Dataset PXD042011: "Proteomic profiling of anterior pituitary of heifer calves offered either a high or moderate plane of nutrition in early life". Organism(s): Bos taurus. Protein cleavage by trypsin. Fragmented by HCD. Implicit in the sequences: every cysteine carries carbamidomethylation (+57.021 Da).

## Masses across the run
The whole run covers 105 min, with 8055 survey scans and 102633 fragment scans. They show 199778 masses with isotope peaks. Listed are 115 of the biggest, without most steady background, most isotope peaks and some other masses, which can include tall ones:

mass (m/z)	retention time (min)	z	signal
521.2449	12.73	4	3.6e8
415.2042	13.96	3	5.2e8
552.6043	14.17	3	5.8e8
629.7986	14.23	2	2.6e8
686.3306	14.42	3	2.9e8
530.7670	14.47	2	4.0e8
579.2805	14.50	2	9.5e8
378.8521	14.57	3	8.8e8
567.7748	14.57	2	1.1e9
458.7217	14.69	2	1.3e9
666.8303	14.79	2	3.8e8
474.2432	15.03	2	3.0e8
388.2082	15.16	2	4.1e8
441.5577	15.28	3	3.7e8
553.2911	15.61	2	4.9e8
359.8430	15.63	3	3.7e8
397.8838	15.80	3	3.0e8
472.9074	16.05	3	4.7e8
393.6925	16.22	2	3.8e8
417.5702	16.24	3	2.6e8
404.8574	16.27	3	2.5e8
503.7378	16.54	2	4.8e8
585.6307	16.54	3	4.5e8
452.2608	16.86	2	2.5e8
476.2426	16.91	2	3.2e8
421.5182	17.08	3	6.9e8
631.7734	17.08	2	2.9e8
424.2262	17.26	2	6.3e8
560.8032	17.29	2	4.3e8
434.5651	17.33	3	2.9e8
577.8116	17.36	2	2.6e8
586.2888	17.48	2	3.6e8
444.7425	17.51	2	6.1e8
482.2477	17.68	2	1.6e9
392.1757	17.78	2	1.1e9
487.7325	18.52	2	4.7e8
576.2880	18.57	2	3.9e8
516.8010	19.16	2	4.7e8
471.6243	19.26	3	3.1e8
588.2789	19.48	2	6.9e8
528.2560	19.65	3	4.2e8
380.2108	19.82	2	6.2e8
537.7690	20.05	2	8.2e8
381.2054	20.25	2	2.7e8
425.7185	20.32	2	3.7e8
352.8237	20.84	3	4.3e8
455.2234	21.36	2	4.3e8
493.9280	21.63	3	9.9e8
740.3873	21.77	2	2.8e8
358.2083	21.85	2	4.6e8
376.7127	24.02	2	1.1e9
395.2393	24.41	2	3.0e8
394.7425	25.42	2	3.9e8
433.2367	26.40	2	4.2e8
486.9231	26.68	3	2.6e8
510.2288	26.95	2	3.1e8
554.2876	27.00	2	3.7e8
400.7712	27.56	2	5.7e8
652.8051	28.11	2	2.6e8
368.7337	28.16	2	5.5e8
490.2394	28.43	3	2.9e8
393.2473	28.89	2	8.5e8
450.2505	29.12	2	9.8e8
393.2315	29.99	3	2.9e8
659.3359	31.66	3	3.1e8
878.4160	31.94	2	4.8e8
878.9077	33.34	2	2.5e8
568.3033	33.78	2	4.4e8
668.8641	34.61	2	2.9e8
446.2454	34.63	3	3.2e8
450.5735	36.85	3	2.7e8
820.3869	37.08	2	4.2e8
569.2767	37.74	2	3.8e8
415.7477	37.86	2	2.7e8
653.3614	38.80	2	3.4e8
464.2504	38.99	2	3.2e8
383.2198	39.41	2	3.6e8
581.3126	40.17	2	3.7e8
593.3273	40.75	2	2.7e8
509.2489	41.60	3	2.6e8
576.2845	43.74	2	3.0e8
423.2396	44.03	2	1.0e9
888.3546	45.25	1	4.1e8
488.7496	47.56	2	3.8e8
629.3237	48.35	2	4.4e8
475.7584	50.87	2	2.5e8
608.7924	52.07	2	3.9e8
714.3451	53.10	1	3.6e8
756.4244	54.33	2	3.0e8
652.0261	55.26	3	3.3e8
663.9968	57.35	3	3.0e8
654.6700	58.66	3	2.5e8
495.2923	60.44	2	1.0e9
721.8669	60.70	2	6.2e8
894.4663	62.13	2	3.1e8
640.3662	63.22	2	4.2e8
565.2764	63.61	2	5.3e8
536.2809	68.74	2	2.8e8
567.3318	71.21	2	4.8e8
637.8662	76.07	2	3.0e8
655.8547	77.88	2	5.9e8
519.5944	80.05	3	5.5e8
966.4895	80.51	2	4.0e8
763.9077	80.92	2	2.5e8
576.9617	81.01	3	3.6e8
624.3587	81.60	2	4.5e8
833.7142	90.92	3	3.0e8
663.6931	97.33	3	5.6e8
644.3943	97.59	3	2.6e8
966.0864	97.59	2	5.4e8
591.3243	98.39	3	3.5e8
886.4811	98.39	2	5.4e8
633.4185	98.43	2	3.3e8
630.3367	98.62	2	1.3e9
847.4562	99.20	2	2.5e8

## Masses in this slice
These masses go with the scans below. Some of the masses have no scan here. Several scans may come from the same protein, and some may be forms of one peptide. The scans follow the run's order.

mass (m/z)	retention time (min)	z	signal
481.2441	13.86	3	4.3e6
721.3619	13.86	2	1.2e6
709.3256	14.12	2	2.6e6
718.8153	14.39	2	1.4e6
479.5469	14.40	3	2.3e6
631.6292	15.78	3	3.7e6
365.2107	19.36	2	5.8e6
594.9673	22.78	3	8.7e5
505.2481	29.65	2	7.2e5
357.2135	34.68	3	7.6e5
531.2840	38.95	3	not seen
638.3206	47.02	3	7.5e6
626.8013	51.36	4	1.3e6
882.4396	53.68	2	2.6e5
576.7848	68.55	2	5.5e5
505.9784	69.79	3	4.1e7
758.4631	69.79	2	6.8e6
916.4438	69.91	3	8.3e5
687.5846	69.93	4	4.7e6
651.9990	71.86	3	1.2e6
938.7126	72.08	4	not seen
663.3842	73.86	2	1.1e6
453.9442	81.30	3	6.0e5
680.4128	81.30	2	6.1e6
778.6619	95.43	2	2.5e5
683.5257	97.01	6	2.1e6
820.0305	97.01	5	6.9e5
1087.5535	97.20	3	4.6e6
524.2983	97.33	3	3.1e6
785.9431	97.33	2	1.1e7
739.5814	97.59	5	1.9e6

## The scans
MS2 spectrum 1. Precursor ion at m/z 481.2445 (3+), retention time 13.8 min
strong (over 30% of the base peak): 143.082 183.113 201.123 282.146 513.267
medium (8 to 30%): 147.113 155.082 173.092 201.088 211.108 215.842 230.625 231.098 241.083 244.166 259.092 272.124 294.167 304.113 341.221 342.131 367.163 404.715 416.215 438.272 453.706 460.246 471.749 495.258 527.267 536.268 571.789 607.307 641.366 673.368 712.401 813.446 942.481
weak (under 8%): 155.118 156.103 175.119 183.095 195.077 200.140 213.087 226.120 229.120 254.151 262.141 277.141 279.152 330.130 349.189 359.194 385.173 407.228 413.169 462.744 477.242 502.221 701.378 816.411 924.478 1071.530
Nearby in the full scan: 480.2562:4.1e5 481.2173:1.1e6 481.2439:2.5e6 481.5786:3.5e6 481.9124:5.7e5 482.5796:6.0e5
Best hit: EVAAEETAKPGPDK - 0.99
From: Microtubule associated protein 1A (MAP1A, A0A3Q1M9Z4)
Matched peaks: y1 (147.113); y2 (262.141); y3 (359.194); y4 (416.215); y5 (513.267); y6 (641.366); y7 (712.401); y8 (813.446); y8^2+ (407.228); y9 (942.481); y9^2+ (471.749); y10 (1071.530); y10^2+ (536.268); y11^2+ (571.789); y12^2+ (607.307); b2 (229.120); y5-H2O (495.258); y9-H2O (924.478); y9-H2O^2+ (462.744); y10-H2O^2+ (527.267); b2-H2O (211.108); b3-H2O (282.146); a2 (201.123); internal-AA (143.082); internal-PG (155.082); internal-TA (173.092); internal-AK (200.140); internal-AE (201.088); internal-PD (213.087); internal-ET (231.098); internal-EE-H2O (241.083); internal-EE (259.092); internal-AAE (272.124); internal-AEE (330.130); internal-PGPD (367.163)

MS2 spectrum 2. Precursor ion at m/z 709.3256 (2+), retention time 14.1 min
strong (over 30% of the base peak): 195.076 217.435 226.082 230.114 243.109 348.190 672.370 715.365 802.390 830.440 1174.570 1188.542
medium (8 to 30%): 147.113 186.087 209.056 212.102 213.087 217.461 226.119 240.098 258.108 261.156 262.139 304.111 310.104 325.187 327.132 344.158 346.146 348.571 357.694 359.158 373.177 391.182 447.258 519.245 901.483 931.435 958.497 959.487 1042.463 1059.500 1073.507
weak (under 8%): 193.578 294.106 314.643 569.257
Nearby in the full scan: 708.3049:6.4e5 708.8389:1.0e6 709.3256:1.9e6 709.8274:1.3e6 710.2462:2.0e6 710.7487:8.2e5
Best hit: TQEQESPVQEDK - 0.99
From: Microtubule associated protein 1A (MAP1A, A0A3Q1M9Z4)
Matched peaks: y1 (147.113); y2 (262.139); y3 (391.182); y4 (519.245); y6 (715.365); y7 (802.390); y8 (931.435); y9 (1059.500); y10 (1188.542); b2 (230.114); b3 (359.158); y3-H2O (373.177); y9-NH3 (1042.463); b2-H2O (212.102); b2-NH3 (213.087); internal-PVQ (325.187); internal-PVQED (569.257)
Looks chimeric with: NQTDGAGTPQVSGGK (2+), giving b2 (243.109); y3 (261.156); b3 (344.158); y4 (348.190); y5 (447.258); y7 (672.370); y9 (830.440); y10 (901.483); y11 (958.497); y13 (1174.570)

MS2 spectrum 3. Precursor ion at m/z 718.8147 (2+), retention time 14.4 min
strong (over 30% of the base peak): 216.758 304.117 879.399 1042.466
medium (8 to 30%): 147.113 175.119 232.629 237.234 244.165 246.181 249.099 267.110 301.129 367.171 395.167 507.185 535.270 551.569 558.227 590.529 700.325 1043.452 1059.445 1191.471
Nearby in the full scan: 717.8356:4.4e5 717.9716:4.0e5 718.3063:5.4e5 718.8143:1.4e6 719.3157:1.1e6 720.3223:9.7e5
Best hit: AADHYSEQMTQR - 0.90
From: Guanylate binding protein family member 6 (LOC513659, F1N1I1)
Matched peaks: y1 (175.119); y4 (535.270); y7 (879.399); y8 (1042.466); b4 (395.167); b5 (558.227); a4 (367.171)

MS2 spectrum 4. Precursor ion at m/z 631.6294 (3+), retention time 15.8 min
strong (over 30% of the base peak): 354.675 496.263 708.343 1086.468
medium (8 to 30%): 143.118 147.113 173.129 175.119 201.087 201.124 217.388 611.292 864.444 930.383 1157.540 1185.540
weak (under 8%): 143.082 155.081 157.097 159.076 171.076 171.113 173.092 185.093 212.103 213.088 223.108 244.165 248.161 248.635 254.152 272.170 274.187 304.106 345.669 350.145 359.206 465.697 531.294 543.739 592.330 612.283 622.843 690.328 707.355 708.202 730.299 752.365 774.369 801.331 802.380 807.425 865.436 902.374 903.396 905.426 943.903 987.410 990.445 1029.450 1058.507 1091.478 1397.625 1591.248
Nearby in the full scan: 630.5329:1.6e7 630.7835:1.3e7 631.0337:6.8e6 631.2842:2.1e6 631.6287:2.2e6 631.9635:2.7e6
Best hit: AEEEREGEVGVPDHSPR - 0.99
From: Microtubule associated protein 1A (MAP1A, A0A3Q1M9Z4)
Matched peaks: y1 (175.119); y2 (272.170); y3 (359.206); y4 (496.263); y4^2+ (248.635); y5 (611.292); y6 (708.343); y6^2+ (354.675); y7 (807.425); y8 (864.444); b2 (201.087); b7 (801.331); b8 (930.383); b8^2+ (465.697); b9 (1029.450); b10 (1086.468); b10^2+ (543.739); b11 (1185.540); b13 (1397.625); y6-H2O (690.328); y6-H2O^2+ (345.669); a2 (173.092); a11 (1157.540); internal-VG (157.097); internal-SP (185.093); internal-PD (213.088); internal-GVP (254.152); internal-PDH (350.145)

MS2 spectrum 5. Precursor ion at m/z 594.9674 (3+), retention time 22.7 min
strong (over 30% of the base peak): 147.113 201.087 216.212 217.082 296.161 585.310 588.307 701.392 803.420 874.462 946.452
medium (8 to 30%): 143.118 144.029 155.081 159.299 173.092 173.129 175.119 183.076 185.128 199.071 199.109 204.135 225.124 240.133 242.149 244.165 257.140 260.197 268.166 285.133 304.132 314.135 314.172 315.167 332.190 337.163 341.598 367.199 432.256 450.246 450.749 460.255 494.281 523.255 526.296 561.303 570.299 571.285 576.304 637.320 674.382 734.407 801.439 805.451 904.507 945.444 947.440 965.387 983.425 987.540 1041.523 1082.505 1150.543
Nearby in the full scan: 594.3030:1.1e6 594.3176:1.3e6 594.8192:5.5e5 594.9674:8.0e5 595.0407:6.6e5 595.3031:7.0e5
Best hit: EKGPEPTDEVLQQQGK - 0.99
From: Microtubule associated protein 1A (MAP1A, A0A3Q1M9Z4)
Matched peaks: y1 (147.113); y2 (204.135); y3 (332.190); y4 (460.255); y5 (588.307); y6 (701.392); b3 (315.167); b9 (983.425); b10 (1082.505); y5-NH3 (571.285); b2-H2O (240.133); b5-H2O (523.255)

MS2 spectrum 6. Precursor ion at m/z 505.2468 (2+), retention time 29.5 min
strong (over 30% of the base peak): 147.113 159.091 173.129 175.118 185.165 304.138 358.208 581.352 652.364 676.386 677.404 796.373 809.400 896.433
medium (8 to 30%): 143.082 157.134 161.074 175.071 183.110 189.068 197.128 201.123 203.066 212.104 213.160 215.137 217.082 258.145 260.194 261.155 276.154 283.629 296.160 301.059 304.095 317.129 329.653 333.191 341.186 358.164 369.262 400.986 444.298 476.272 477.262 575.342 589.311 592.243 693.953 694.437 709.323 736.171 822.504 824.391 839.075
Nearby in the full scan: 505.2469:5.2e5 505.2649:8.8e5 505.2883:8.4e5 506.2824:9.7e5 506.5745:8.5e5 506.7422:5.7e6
Best hit: DSMTVSELK - 0.90
From: Ubiquitin-like protein ISG15 (ISG15, O02741)
Matched peaks: y1 (147.113); y2 (260.194); y4 (476.272); y5 (575.342); y6 (676.386); b2 (203.066); a2 (175.071)

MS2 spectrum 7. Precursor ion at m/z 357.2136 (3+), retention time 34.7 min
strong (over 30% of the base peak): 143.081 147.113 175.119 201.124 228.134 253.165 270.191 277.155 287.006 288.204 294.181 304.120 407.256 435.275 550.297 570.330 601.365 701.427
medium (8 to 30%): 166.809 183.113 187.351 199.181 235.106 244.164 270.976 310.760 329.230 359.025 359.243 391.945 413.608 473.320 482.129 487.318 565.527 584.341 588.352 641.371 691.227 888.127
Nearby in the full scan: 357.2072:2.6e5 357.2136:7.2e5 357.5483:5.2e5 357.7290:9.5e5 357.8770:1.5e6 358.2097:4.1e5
Best hit: LRHLDFLR - 0.99
From: Microtubule associated protein 1A (MAP1A, A0A3Q1M9Z4)
Matched peaks: y1 (175.119); y2 (288.204); y3 (435.275); y4 (550.297); b2 (270.191); b3 (407.256); b2-NH3 (253.165)

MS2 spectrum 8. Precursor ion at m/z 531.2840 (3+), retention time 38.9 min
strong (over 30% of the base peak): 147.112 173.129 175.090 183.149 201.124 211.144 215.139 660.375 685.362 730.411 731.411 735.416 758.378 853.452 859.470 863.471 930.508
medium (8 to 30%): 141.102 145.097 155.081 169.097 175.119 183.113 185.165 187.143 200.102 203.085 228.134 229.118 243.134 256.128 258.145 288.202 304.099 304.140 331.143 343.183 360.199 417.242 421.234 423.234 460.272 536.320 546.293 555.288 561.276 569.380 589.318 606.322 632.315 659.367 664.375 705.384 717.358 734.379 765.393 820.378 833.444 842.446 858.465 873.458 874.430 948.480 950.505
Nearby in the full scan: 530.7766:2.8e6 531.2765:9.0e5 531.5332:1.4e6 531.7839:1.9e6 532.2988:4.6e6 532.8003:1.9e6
Best hit: unidentified

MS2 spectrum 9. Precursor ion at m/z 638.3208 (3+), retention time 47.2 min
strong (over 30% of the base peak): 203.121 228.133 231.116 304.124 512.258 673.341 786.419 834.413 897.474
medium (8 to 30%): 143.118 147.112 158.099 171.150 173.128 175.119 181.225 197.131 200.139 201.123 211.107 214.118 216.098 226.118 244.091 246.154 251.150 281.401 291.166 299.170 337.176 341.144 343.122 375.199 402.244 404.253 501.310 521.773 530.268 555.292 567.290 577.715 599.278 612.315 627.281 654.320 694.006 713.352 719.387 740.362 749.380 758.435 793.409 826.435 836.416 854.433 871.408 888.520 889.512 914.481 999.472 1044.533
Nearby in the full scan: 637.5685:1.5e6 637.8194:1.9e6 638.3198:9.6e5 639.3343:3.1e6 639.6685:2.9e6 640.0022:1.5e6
Best hit: RPFSQGLQQMIDHEAR - 0.99
From: Mitochondrial inner membrane m-AAA protease component paraplegin (SPG7, A0AAA9SJL3)
Matched peaks: y1 (175.119); y2 (246.154); y3 (375.199); y4 (512.258); y5 (627.281); y6 (740.362); y7 (871.408); y8 (999.472); y12^2+ (713.352); b6 (673.341); b6^2+ (337.176); b7 (786.419); b8 (914.481); b9^2+ (521.773); b14^2+ (834.413); b8-NH3 (897.474); a7 (758.435); internal-QGL (299.170)

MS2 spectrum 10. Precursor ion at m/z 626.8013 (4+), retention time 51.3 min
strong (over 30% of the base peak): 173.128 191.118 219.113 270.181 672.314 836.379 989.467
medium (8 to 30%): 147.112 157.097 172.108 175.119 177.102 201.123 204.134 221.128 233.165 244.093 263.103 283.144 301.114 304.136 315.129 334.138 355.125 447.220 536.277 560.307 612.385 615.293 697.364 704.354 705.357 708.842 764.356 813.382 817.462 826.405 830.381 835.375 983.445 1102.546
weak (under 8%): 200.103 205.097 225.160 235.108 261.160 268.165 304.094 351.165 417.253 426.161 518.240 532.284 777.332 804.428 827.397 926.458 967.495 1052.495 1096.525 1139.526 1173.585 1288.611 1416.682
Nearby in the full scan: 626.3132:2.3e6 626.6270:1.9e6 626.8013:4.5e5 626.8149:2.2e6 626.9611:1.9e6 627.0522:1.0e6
Best hit: TVGFGTNNAEHIAYLEHNPYEK - 0.60
From: Cell division cycle 5-like protein (CDC5L, Q2KJC1), if the peptide is right
Matched peaks: y1 (147.112); y4 (536.277); b2 (201.123); y13-NH3^2+ (813.382); a2 (173.128)

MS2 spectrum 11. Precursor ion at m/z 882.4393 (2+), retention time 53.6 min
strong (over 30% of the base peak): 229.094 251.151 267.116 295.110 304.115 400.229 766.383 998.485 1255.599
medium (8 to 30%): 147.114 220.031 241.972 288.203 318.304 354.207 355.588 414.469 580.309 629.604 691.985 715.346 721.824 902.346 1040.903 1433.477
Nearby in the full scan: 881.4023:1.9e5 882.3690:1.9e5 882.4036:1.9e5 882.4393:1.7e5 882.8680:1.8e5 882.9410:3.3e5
Best hit: LHTDLWPQGSPEDIR - 0.90
From: Microtubule associated protein 1A (MAP1A, A0A3Q1M9Z4)
Matched peaks: y2 (288.203); y9 (998.485); b2 (251.151); b5 (580.309); b6 (766.383)

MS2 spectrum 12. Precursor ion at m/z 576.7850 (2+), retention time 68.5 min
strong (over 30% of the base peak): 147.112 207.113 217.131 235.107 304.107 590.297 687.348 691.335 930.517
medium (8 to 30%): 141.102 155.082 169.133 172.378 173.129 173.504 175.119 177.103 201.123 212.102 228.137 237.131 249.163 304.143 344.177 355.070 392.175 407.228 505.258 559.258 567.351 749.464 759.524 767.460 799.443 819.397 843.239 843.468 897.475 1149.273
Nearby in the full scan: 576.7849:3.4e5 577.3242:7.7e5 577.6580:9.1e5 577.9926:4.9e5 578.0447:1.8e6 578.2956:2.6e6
Best hit: SFVQWLGCR - 0.99
From: Protein O-GlcNAcase (OGA, E1BQ16)
Matched peaks: y1 (175.119); y3 (392.175); y4 (505.258); y5 (691.335); y6 (819.397); b2 (235.107); a2 (207.113)

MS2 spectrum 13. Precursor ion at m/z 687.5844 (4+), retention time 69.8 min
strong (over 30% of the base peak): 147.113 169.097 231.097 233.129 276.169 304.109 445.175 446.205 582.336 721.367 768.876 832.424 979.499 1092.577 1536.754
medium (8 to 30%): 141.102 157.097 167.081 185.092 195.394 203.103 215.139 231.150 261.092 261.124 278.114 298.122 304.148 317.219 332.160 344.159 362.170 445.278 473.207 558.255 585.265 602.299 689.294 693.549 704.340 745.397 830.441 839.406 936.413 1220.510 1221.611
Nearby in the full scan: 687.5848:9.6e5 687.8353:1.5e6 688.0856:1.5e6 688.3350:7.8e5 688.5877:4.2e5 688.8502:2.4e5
Best hit: FKPAYNPYTEPSMEIFSYHQGLK - 0.99
From: Phenylalanine--tRNA ligase alpha subunit (FARSA, A7MBD4)
Matched peaks: y1 (147.113); y3 (317.219); y4 (445.278); y5 (582.336); y6 (745.397); y7 (832.424); y8 (979.499); y9 (1092.577); y10 (1221.611); y13 (1536.754); y13^2+ (768.876); b2 (276.169); b6 (721.367); b6-NH3 (704.340); internal-PA-CO (141.102); internal-PS-CO (157.097); internal-PS-H2O (167.081); internal-PA (169.097); internal-PS (185.092); internal-TE-CO (203.103); internal-TE (231.097); internal-PY-CO (233.129); internal-ME (261.092); internal-PY (261.124); internal-YN (278.114); internal-PAY (332.160); internal-PYT-H2O (344.159); internal-PYT (362.170); internal-EPSM (445.175); internal-PAYN (446.205); internal-PSMEI (558.255)

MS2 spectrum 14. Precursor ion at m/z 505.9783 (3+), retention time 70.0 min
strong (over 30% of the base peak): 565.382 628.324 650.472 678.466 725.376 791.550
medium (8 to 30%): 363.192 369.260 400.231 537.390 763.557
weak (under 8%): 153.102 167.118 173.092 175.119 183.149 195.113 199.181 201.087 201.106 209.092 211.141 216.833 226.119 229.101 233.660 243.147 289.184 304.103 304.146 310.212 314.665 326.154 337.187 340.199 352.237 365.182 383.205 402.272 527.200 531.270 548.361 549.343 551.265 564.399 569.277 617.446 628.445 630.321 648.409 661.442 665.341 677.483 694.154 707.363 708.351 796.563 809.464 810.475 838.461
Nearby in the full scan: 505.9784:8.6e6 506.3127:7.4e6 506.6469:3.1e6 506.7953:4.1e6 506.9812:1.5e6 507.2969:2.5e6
Best hit: RVLPVILPPMPQR - 0.99
From: Lutropin subunit beta (LHB, P04651)
Matched peaks: y1 (175.119); y3 (400.231); y4 (531.270); y5 (628.324); y5^2+ (314.665); y6 (725.376); y6^2+ (363.192); y7 (838.461); b3 (369.260); b4^2+ (233.660); b5 (565.382); b6 (678.466); b7 (791.550); y3-NH3 (383.205); y6-NH3 (708.351); b3-NH3 (352.237); b5-NH3 (548.361); b6-NH3 (661.442); a5 (537.390); a6 (650.472); a7 (763.557); internal-PP-CO (167.118); internal-PP (195.113); internal-PM-CO (201.106); internal-PQ (226.119); internal-PM (229.101); internal-VLP (310.212); internal-PPM (326.154); internal-PPMPQ (551.265)

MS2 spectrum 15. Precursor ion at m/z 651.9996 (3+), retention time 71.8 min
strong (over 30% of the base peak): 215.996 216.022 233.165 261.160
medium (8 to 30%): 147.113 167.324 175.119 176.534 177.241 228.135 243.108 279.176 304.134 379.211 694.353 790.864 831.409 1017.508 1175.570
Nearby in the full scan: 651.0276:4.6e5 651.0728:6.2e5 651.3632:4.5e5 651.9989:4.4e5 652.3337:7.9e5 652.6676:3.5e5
Best hit: LFLNQYSASVHSLDGFR - 0.99
From: FGF1 intracellular binding protein (FIBP, F6RM59)
Matched peaks: y1 (175.119); y3 (379.211); y6 (694.353); y7 (831.409); y9 (1017.508); y11 (1175.570); y14^2+ (790.864); b2 (261.160); a2 (233.165); internal-LN (228.135); internal-NQ (243.108)

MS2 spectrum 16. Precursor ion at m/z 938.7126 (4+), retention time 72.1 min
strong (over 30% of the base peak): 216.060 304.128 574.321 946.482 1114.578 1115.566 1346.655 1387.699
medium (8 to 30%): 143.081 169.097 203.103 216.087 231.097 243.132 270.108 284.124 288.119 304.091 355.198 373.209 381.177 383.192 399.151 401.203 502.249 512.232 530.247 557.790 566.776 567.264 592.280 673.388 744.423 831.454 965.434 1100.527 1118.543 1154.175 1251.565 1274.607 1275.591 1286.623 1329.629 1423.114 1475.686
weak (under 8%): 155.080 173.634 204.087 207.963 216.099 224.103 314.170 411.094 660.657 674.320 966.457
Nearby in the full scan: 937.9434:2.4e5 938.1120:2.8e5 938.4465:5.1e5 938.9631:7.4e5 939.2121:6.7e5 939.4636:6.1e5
Best hit: AAPPRFPTGTYDLPGPEGPGPFEASQPADSAVPATASK - 0.60
From: Microtubule associated protein 1A (MAP1A, A0A3Q1M9Z4), if the peptide is right
Matched peaks: y6 (574.321); y7 (673.388); y8 (744.423); y9 (831.454); y10 (946.482); y12 (1114.578); y12^2+ (557.790); b2 (143.081); b12 (1274.607); b13 (1387.699); internal-EAS-H2O (270.108); internal-GPE (284.124); internal-EAS (288.119); internal-SAVP (355.198); internal-PGPE (381.177); internal-DLPG (383.192)

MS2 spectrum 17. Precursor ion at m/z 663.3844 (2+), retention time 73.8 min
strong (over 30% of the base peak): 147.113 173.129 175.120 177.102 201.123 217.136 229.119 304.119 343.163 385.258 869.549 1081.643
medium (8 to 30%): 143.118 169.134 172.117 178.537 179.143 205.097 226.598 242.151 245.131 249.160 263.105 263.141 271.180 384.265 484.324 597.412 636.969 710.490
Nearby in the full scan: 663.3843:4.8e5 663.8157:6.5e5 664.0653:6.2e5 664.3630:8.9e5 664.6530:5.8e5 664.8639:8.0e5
Best hit: MLGGQEILVPLR - 0.99
From: Ubiquitin-like protein ISG15 (ISG15, O02741)
Matched peaks: y1 (175.120); y3 (385.258); y4 (484.324); y5 (597.412); y6 (710.490); y10 (1081.643); b2 (245.131); y2-NH3 (271.180); a2 (217.136)

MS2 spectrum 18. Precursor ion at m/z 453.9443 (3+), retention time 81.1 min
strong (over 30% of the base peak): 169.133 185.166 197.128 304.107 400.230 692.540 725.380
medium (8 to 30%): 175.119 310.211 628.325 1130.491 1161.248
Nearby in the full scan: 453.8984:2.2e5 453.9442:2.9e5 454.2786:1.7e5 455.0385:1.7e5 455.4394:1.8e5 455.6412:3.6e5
Compared with scan 14, the neutral mass is about 156.10 Da lighter. Recurring here: that scan's y1, y3, y5 and y6.
Best hit: VLPVILPPMPQR - 0.90
From: Lutropin subunit beta (LHB, P04651)
Matched peaks: y1 (175.119); y3 (400.230); y5 (628.325); y6 (725.380); b3 (310.211); a2 (185.166); internal-PV-CO (169.133); internal-PV (197.128)

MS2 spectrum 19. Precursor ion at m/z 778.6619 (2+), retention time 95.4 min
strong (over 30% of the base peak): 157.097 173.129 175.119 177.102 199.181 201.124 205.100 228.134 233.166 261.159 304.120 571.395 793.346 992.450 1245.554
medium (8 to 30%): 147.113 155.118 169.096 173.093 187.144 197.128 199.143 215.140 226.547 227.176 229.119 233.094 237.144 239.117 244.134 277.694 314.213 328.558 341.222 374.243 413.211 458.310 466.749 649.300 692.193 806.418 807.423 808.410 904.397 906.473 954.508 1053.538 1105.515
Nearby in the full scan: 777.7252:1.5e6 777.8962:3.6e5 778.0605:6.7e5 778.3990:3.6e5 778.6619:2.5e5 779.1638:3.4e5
Best hit: unknown

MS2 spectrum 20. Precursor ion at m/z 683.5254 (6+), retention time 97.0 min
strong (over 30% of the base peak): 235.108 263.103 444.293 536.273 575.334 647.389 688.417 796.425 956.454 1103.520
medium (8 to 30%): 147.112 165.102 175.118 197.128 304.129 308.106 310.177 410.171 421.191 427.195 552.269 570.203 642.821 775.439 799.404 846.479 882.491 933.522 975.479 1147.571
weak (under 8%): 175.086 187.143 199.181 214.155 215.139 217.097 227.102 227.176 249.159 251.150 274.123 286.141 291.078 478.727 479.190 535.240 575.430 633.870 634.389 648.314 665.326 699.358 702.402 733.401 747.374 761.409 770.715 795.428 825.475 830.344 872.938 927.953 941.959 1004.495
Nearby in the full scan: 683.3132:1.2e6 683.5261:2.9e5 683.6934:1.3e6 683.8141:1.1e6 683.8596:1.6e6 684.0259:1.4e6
Best hit: VFRNETLDATHLAEFHQIEGVVADHGLTLGHLMGVLR - 0.90
From: Phenylalanine--tRNA ligase alpha subunit (FARSA, A7MBD4)
Matched peaks: y1 (175.118); y4 (444.293); y5 (575.334); y6 (688.417); y7 (825.475); y8 (882.491); y12^2+ (633.870); y13^2+ (702.402); y15^2+ (795.428); b6 (747.374); b8 (975.479); b10 (1147.571); b11^2+ (642.821); b12^2+ (699.358); b14^2+ (799.404); b15^2+ (872.938); internal-EGV (286.141)
Looks chimeric with: DFFCLFPEYK (2+), giving y1 (147.112); b2 (263.103); y2 (310.177); b3 (410.171); y4 (536.273); b4 (570.203); y6 (796.425); y7 (956.454); y8 (1103.520)

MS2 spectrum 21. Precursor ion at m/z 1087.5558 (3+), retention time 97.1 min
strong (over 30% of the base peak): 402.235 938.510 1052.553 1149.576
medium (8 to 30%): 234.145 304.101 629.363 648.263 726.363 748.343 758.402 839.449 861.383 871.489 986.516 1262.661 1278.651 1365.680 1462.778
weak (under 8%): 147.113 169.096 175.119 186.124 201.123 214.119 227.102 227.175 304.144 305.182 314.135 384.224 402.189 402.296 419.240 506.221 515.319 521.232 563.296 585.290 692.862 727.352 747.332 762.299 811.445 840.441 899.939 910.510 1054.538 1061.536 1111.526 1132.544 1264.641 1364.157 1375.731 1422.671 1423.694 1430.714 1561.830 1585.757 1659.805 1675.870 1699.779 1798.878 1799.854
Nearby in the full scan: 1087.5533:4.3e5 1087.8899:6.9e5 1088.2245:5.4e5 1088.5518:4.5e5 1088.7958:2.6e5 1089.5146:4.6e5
Best hit: RVYGSYLVNPESGYNVSLLYDLENLPASK - 0.99
From: Actin-related protein 2/3 complex subunit 2 (ARPC2, Q3MHR7)
Matched peaks: y1 (147.113); y2 (234.145); y3 (305.182); y4 (402.235); y5 (515.319); y6 (629.363); y7 (758.402); y8 (871.489); y9 (986.516); y10 (1149.576); y11 (1262.661); y12 (1375.731); y13 (1462.778); y14 (1561.830); y15 (1675.870); b3 (419.240); b5 (563.296); b6 (726.363); b7 (839.449); b8 (938.510); b9 (1052.553); b11 (1278.651); b12 (1365.680); b14 (1585.757); b16 (1798.878); b16^2+ (899.939); y4-H2O (384.224); y10-NH3 (1132.544); a7 (811.445); a8 (910.510); internal-PA (169.096); internal-VN-CO (186.124); internal-SL (201.123); internal-VN (214.119); internal-PE (227.102); internal-LL (227.175); internal-PES (314.135); internal-PESGYN (648.263)

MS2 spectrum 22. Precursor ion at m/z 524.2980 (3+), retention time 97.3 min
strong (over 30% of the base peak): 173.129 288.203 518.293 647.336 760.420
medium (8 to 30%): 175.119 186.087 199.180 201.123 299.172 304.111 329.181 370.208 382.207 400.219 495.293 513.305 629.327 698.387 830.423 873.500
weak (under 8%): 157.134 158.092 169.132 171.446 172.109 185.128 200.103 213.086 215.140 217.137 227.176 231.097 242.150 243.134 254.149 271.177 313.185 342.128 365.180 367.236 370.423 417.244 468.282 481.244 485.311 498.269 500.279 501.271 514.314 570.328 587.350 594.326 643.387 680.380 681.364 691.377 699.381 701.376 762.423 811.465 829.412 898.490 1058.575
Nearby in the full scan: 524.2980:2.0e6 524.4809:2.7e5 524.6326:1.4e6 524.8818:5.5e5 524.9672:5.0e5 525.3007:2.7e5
Best hit: SLQALGQIIETELR - 0.99
From: Phenylalanine--tRNA ligase alpha subunit (FARSA, A7MBD4)
Matched peaks: y1 (175.119); y2 (288.203); y3 (417.244); y4 (518.293); y5 (647.336); y6 (760.420); y7 (873.500); y9 (1058.575); b2 (201.123); b3 (329.181); b4 (400.219); b5 (513.305); b6 (570.328); b7 (698.387); b8 (811.465); y1-NH3 (158.092); y2-NH3 (271.177); y4-H2O (500.279); y4-NH3 (501.271); y5-H2O (629.327); b4-H2O (382.207); b5-H2O (495.293); b7-H2O (680.380); b7-NH3 (681.364); a2 (173.129); a5 (485.311); internal-AL-CO (157.134); internal-QA-CO (172.109); internal-AL (185.128); internal-GQ (186.087); internal-II-CO (199.180); internal-QA (200.103); internal-ET-H2O (213.086); internal-IE-CO (215.140); internal-II (227.176); internal-ET (231.097); internal-LQ (242.150); internal-IE (243.134); internal-LGQ (299.172); internal-LQA (313.185); internal-QALG (370.208)

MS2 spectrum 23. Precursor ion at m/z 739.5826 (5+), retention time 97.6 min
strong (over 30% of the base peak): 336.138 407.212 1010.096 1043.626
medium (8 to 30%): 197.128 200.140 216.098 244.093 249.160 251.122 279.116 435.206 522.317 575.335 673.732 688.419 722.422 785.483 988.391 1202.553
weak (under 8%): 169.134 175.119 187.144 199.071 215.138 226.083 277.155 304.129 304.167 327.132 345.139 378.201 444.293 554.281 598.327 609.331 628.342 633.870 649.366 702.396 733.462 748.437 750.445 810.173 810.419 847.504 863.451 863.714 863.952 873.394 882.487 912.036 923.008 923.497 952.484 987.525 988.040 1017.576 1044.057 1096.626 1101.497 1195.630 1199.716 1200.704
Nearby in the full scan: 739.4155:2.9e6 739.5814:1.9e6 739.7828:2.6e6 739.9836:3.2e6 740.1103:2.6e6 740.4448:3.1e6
Against scan 20, the neutral mass is about 402.23 Da lighter. The peaks in common include that scan's y1, y4, y5, y6, y8, y12^2+ and y13^2+. Shifted by that mass: that scan's b6 to 345.139 (b3 here).
Best hit: NETLDATHLAEFHQIEGVVADHGLTLGHLMGVLR - 0.90
From: Phenylalanine--tRNA ligase alpha subunit (FARSA, A7MBD4)
Matched peaks: y1 (175.119); y4 (444.293); y5 (575.335); y6 (688.419); y8 (882.487); y10 (1096.626); y12^2+ (633.870); y13^2+ (702.396); y18^2+ (923.008); y19^2+ (987.525); y20^2+ (1044.057); b2 (244.093); b3 (345.139); b2-H2O (226.083); b3-H2O (327.132); a2 (216.098)
Looks chimeric with: MFGVPVVVAVNAFK (2+), giving b2 (279.116); b3 (336.138); b4 (435.206); y6 (649.366); y7 (748.437); y8 (847.504); y10 (1043.626); y12 (1199.716)

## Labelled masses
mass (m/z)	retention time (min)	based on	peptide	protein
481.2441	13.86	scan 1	EVAAEETAKPGPDK	MAP1A
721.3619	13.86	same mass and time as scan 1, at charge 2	EVAAEETAKPGPDK	MAP1A
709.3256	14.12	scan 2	TQEQESPVQEDK	MAP1A
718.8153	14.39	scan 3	AADHYSEQMTQR	Guanylate binding protein family member 6 (F1N1I1)
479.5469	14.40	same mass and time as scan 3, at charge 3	AADHYSEQMTQR	Guanylate binding protein family member 6 (F1N1I1)
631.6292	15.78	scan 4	AEEEREGEVGVPDHSPR	MAP1A
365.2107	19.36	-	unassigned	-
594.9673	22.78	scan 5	EKGPEPTDEVLQQQGK	MAP1A
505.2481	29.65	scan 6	DSMTVSELK	ISG15
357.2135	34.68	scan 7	LRHLDFLR	MAP1A
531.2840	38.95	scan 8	unassigned	-
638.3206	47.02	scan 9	RPFSQGLQQMIDHEAR	SPG7
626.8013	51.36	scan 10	TVGFGTNNAEHIAYLEHNPYEK (uncertain)	CDC5L, if the peptide is right
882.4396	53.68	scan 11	LHTDLWPQGSPEDIR	MAP1A
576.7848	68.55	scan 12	SFVQWLGCR	OGA
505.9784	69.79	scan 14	RVLPVILPPMPQR	LHB
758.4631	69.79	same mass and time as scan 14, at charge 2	RVLPVILPPMPQR	LHB
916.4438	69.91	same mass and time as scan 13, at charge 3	FKPAYNPYTEPSMEIFSYHQGLK	FARSA
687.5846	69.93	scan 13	FKPAYNPYTEPSMEIFSYHQGLK	FARSA
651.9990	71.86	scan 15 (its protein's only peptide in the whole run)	LFLNQYSASVHSLDGFR	FIBP (rests on one peptide)
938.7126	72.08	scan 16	AAPPRFPTGTYDLPGPEGPGPFEASQPADSAVPATASK (uncertain)	MAP1A, if the peptide is right
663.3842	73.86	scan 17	MLGGQEILVPLR	ISG15
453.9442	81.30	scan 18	VLPVILPPMPQR	LHB
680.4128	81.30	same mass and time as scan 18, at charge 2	VLPVILPPMPQR	LHB
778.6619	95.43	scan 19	unassigned	-
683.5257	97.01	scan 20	VFRNETLDATHLAEFHQIEGVVADHGLTLGHLMGVLR	FARSA
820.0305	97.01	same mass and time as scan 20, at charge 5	VFRNETLDATHLAEFHQIEGVVADHGLTLGHLMGVLR	FARSA
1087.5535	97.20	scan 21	RVYGSYLVNPESGYNVSLLYDLENLPASK	ARPC2
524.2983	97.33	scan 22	SLQALGQIIETELR	FARSA
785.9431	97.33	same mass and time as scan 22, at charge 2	SLQALGQIIETELR	FARSA
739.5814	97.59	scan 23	NETLDATHLAEFHQIEGVVADHGLTLGHLMGVLR	FARSA

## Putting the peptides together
- Scans 1, 2, 4, 5, 7 and 11: 6 peptides of Microtubule associated protein 1A (MAP1A, A0A3Q1M9Z4). These scans cover residues 521-528, 1273-1286, 1413-1427, 1590-1605, 1902-1913 and 2235-2251 of its 3122 residues. Scan 16 may belong here too.
- Scans 6 and 17: 2 peptides of Ubiquitin-like protein ISG15 (ISG15, O02741). These scans cover residues 9-29 of its 154 residues.
- Scans 13, 20, 22 and 23: 4 peptides of Phenylalanine--tRNA ligase alpha subunit (FARSA, A7MBD4). These scans cover residues 43-56, 356-392 and 405-427 of its 508 residues.
- Scans 14 and 18: 2 peptides of Lutropin subunit beta (LHB, P04651). These scans cover residues 63-75 of its 141 residues.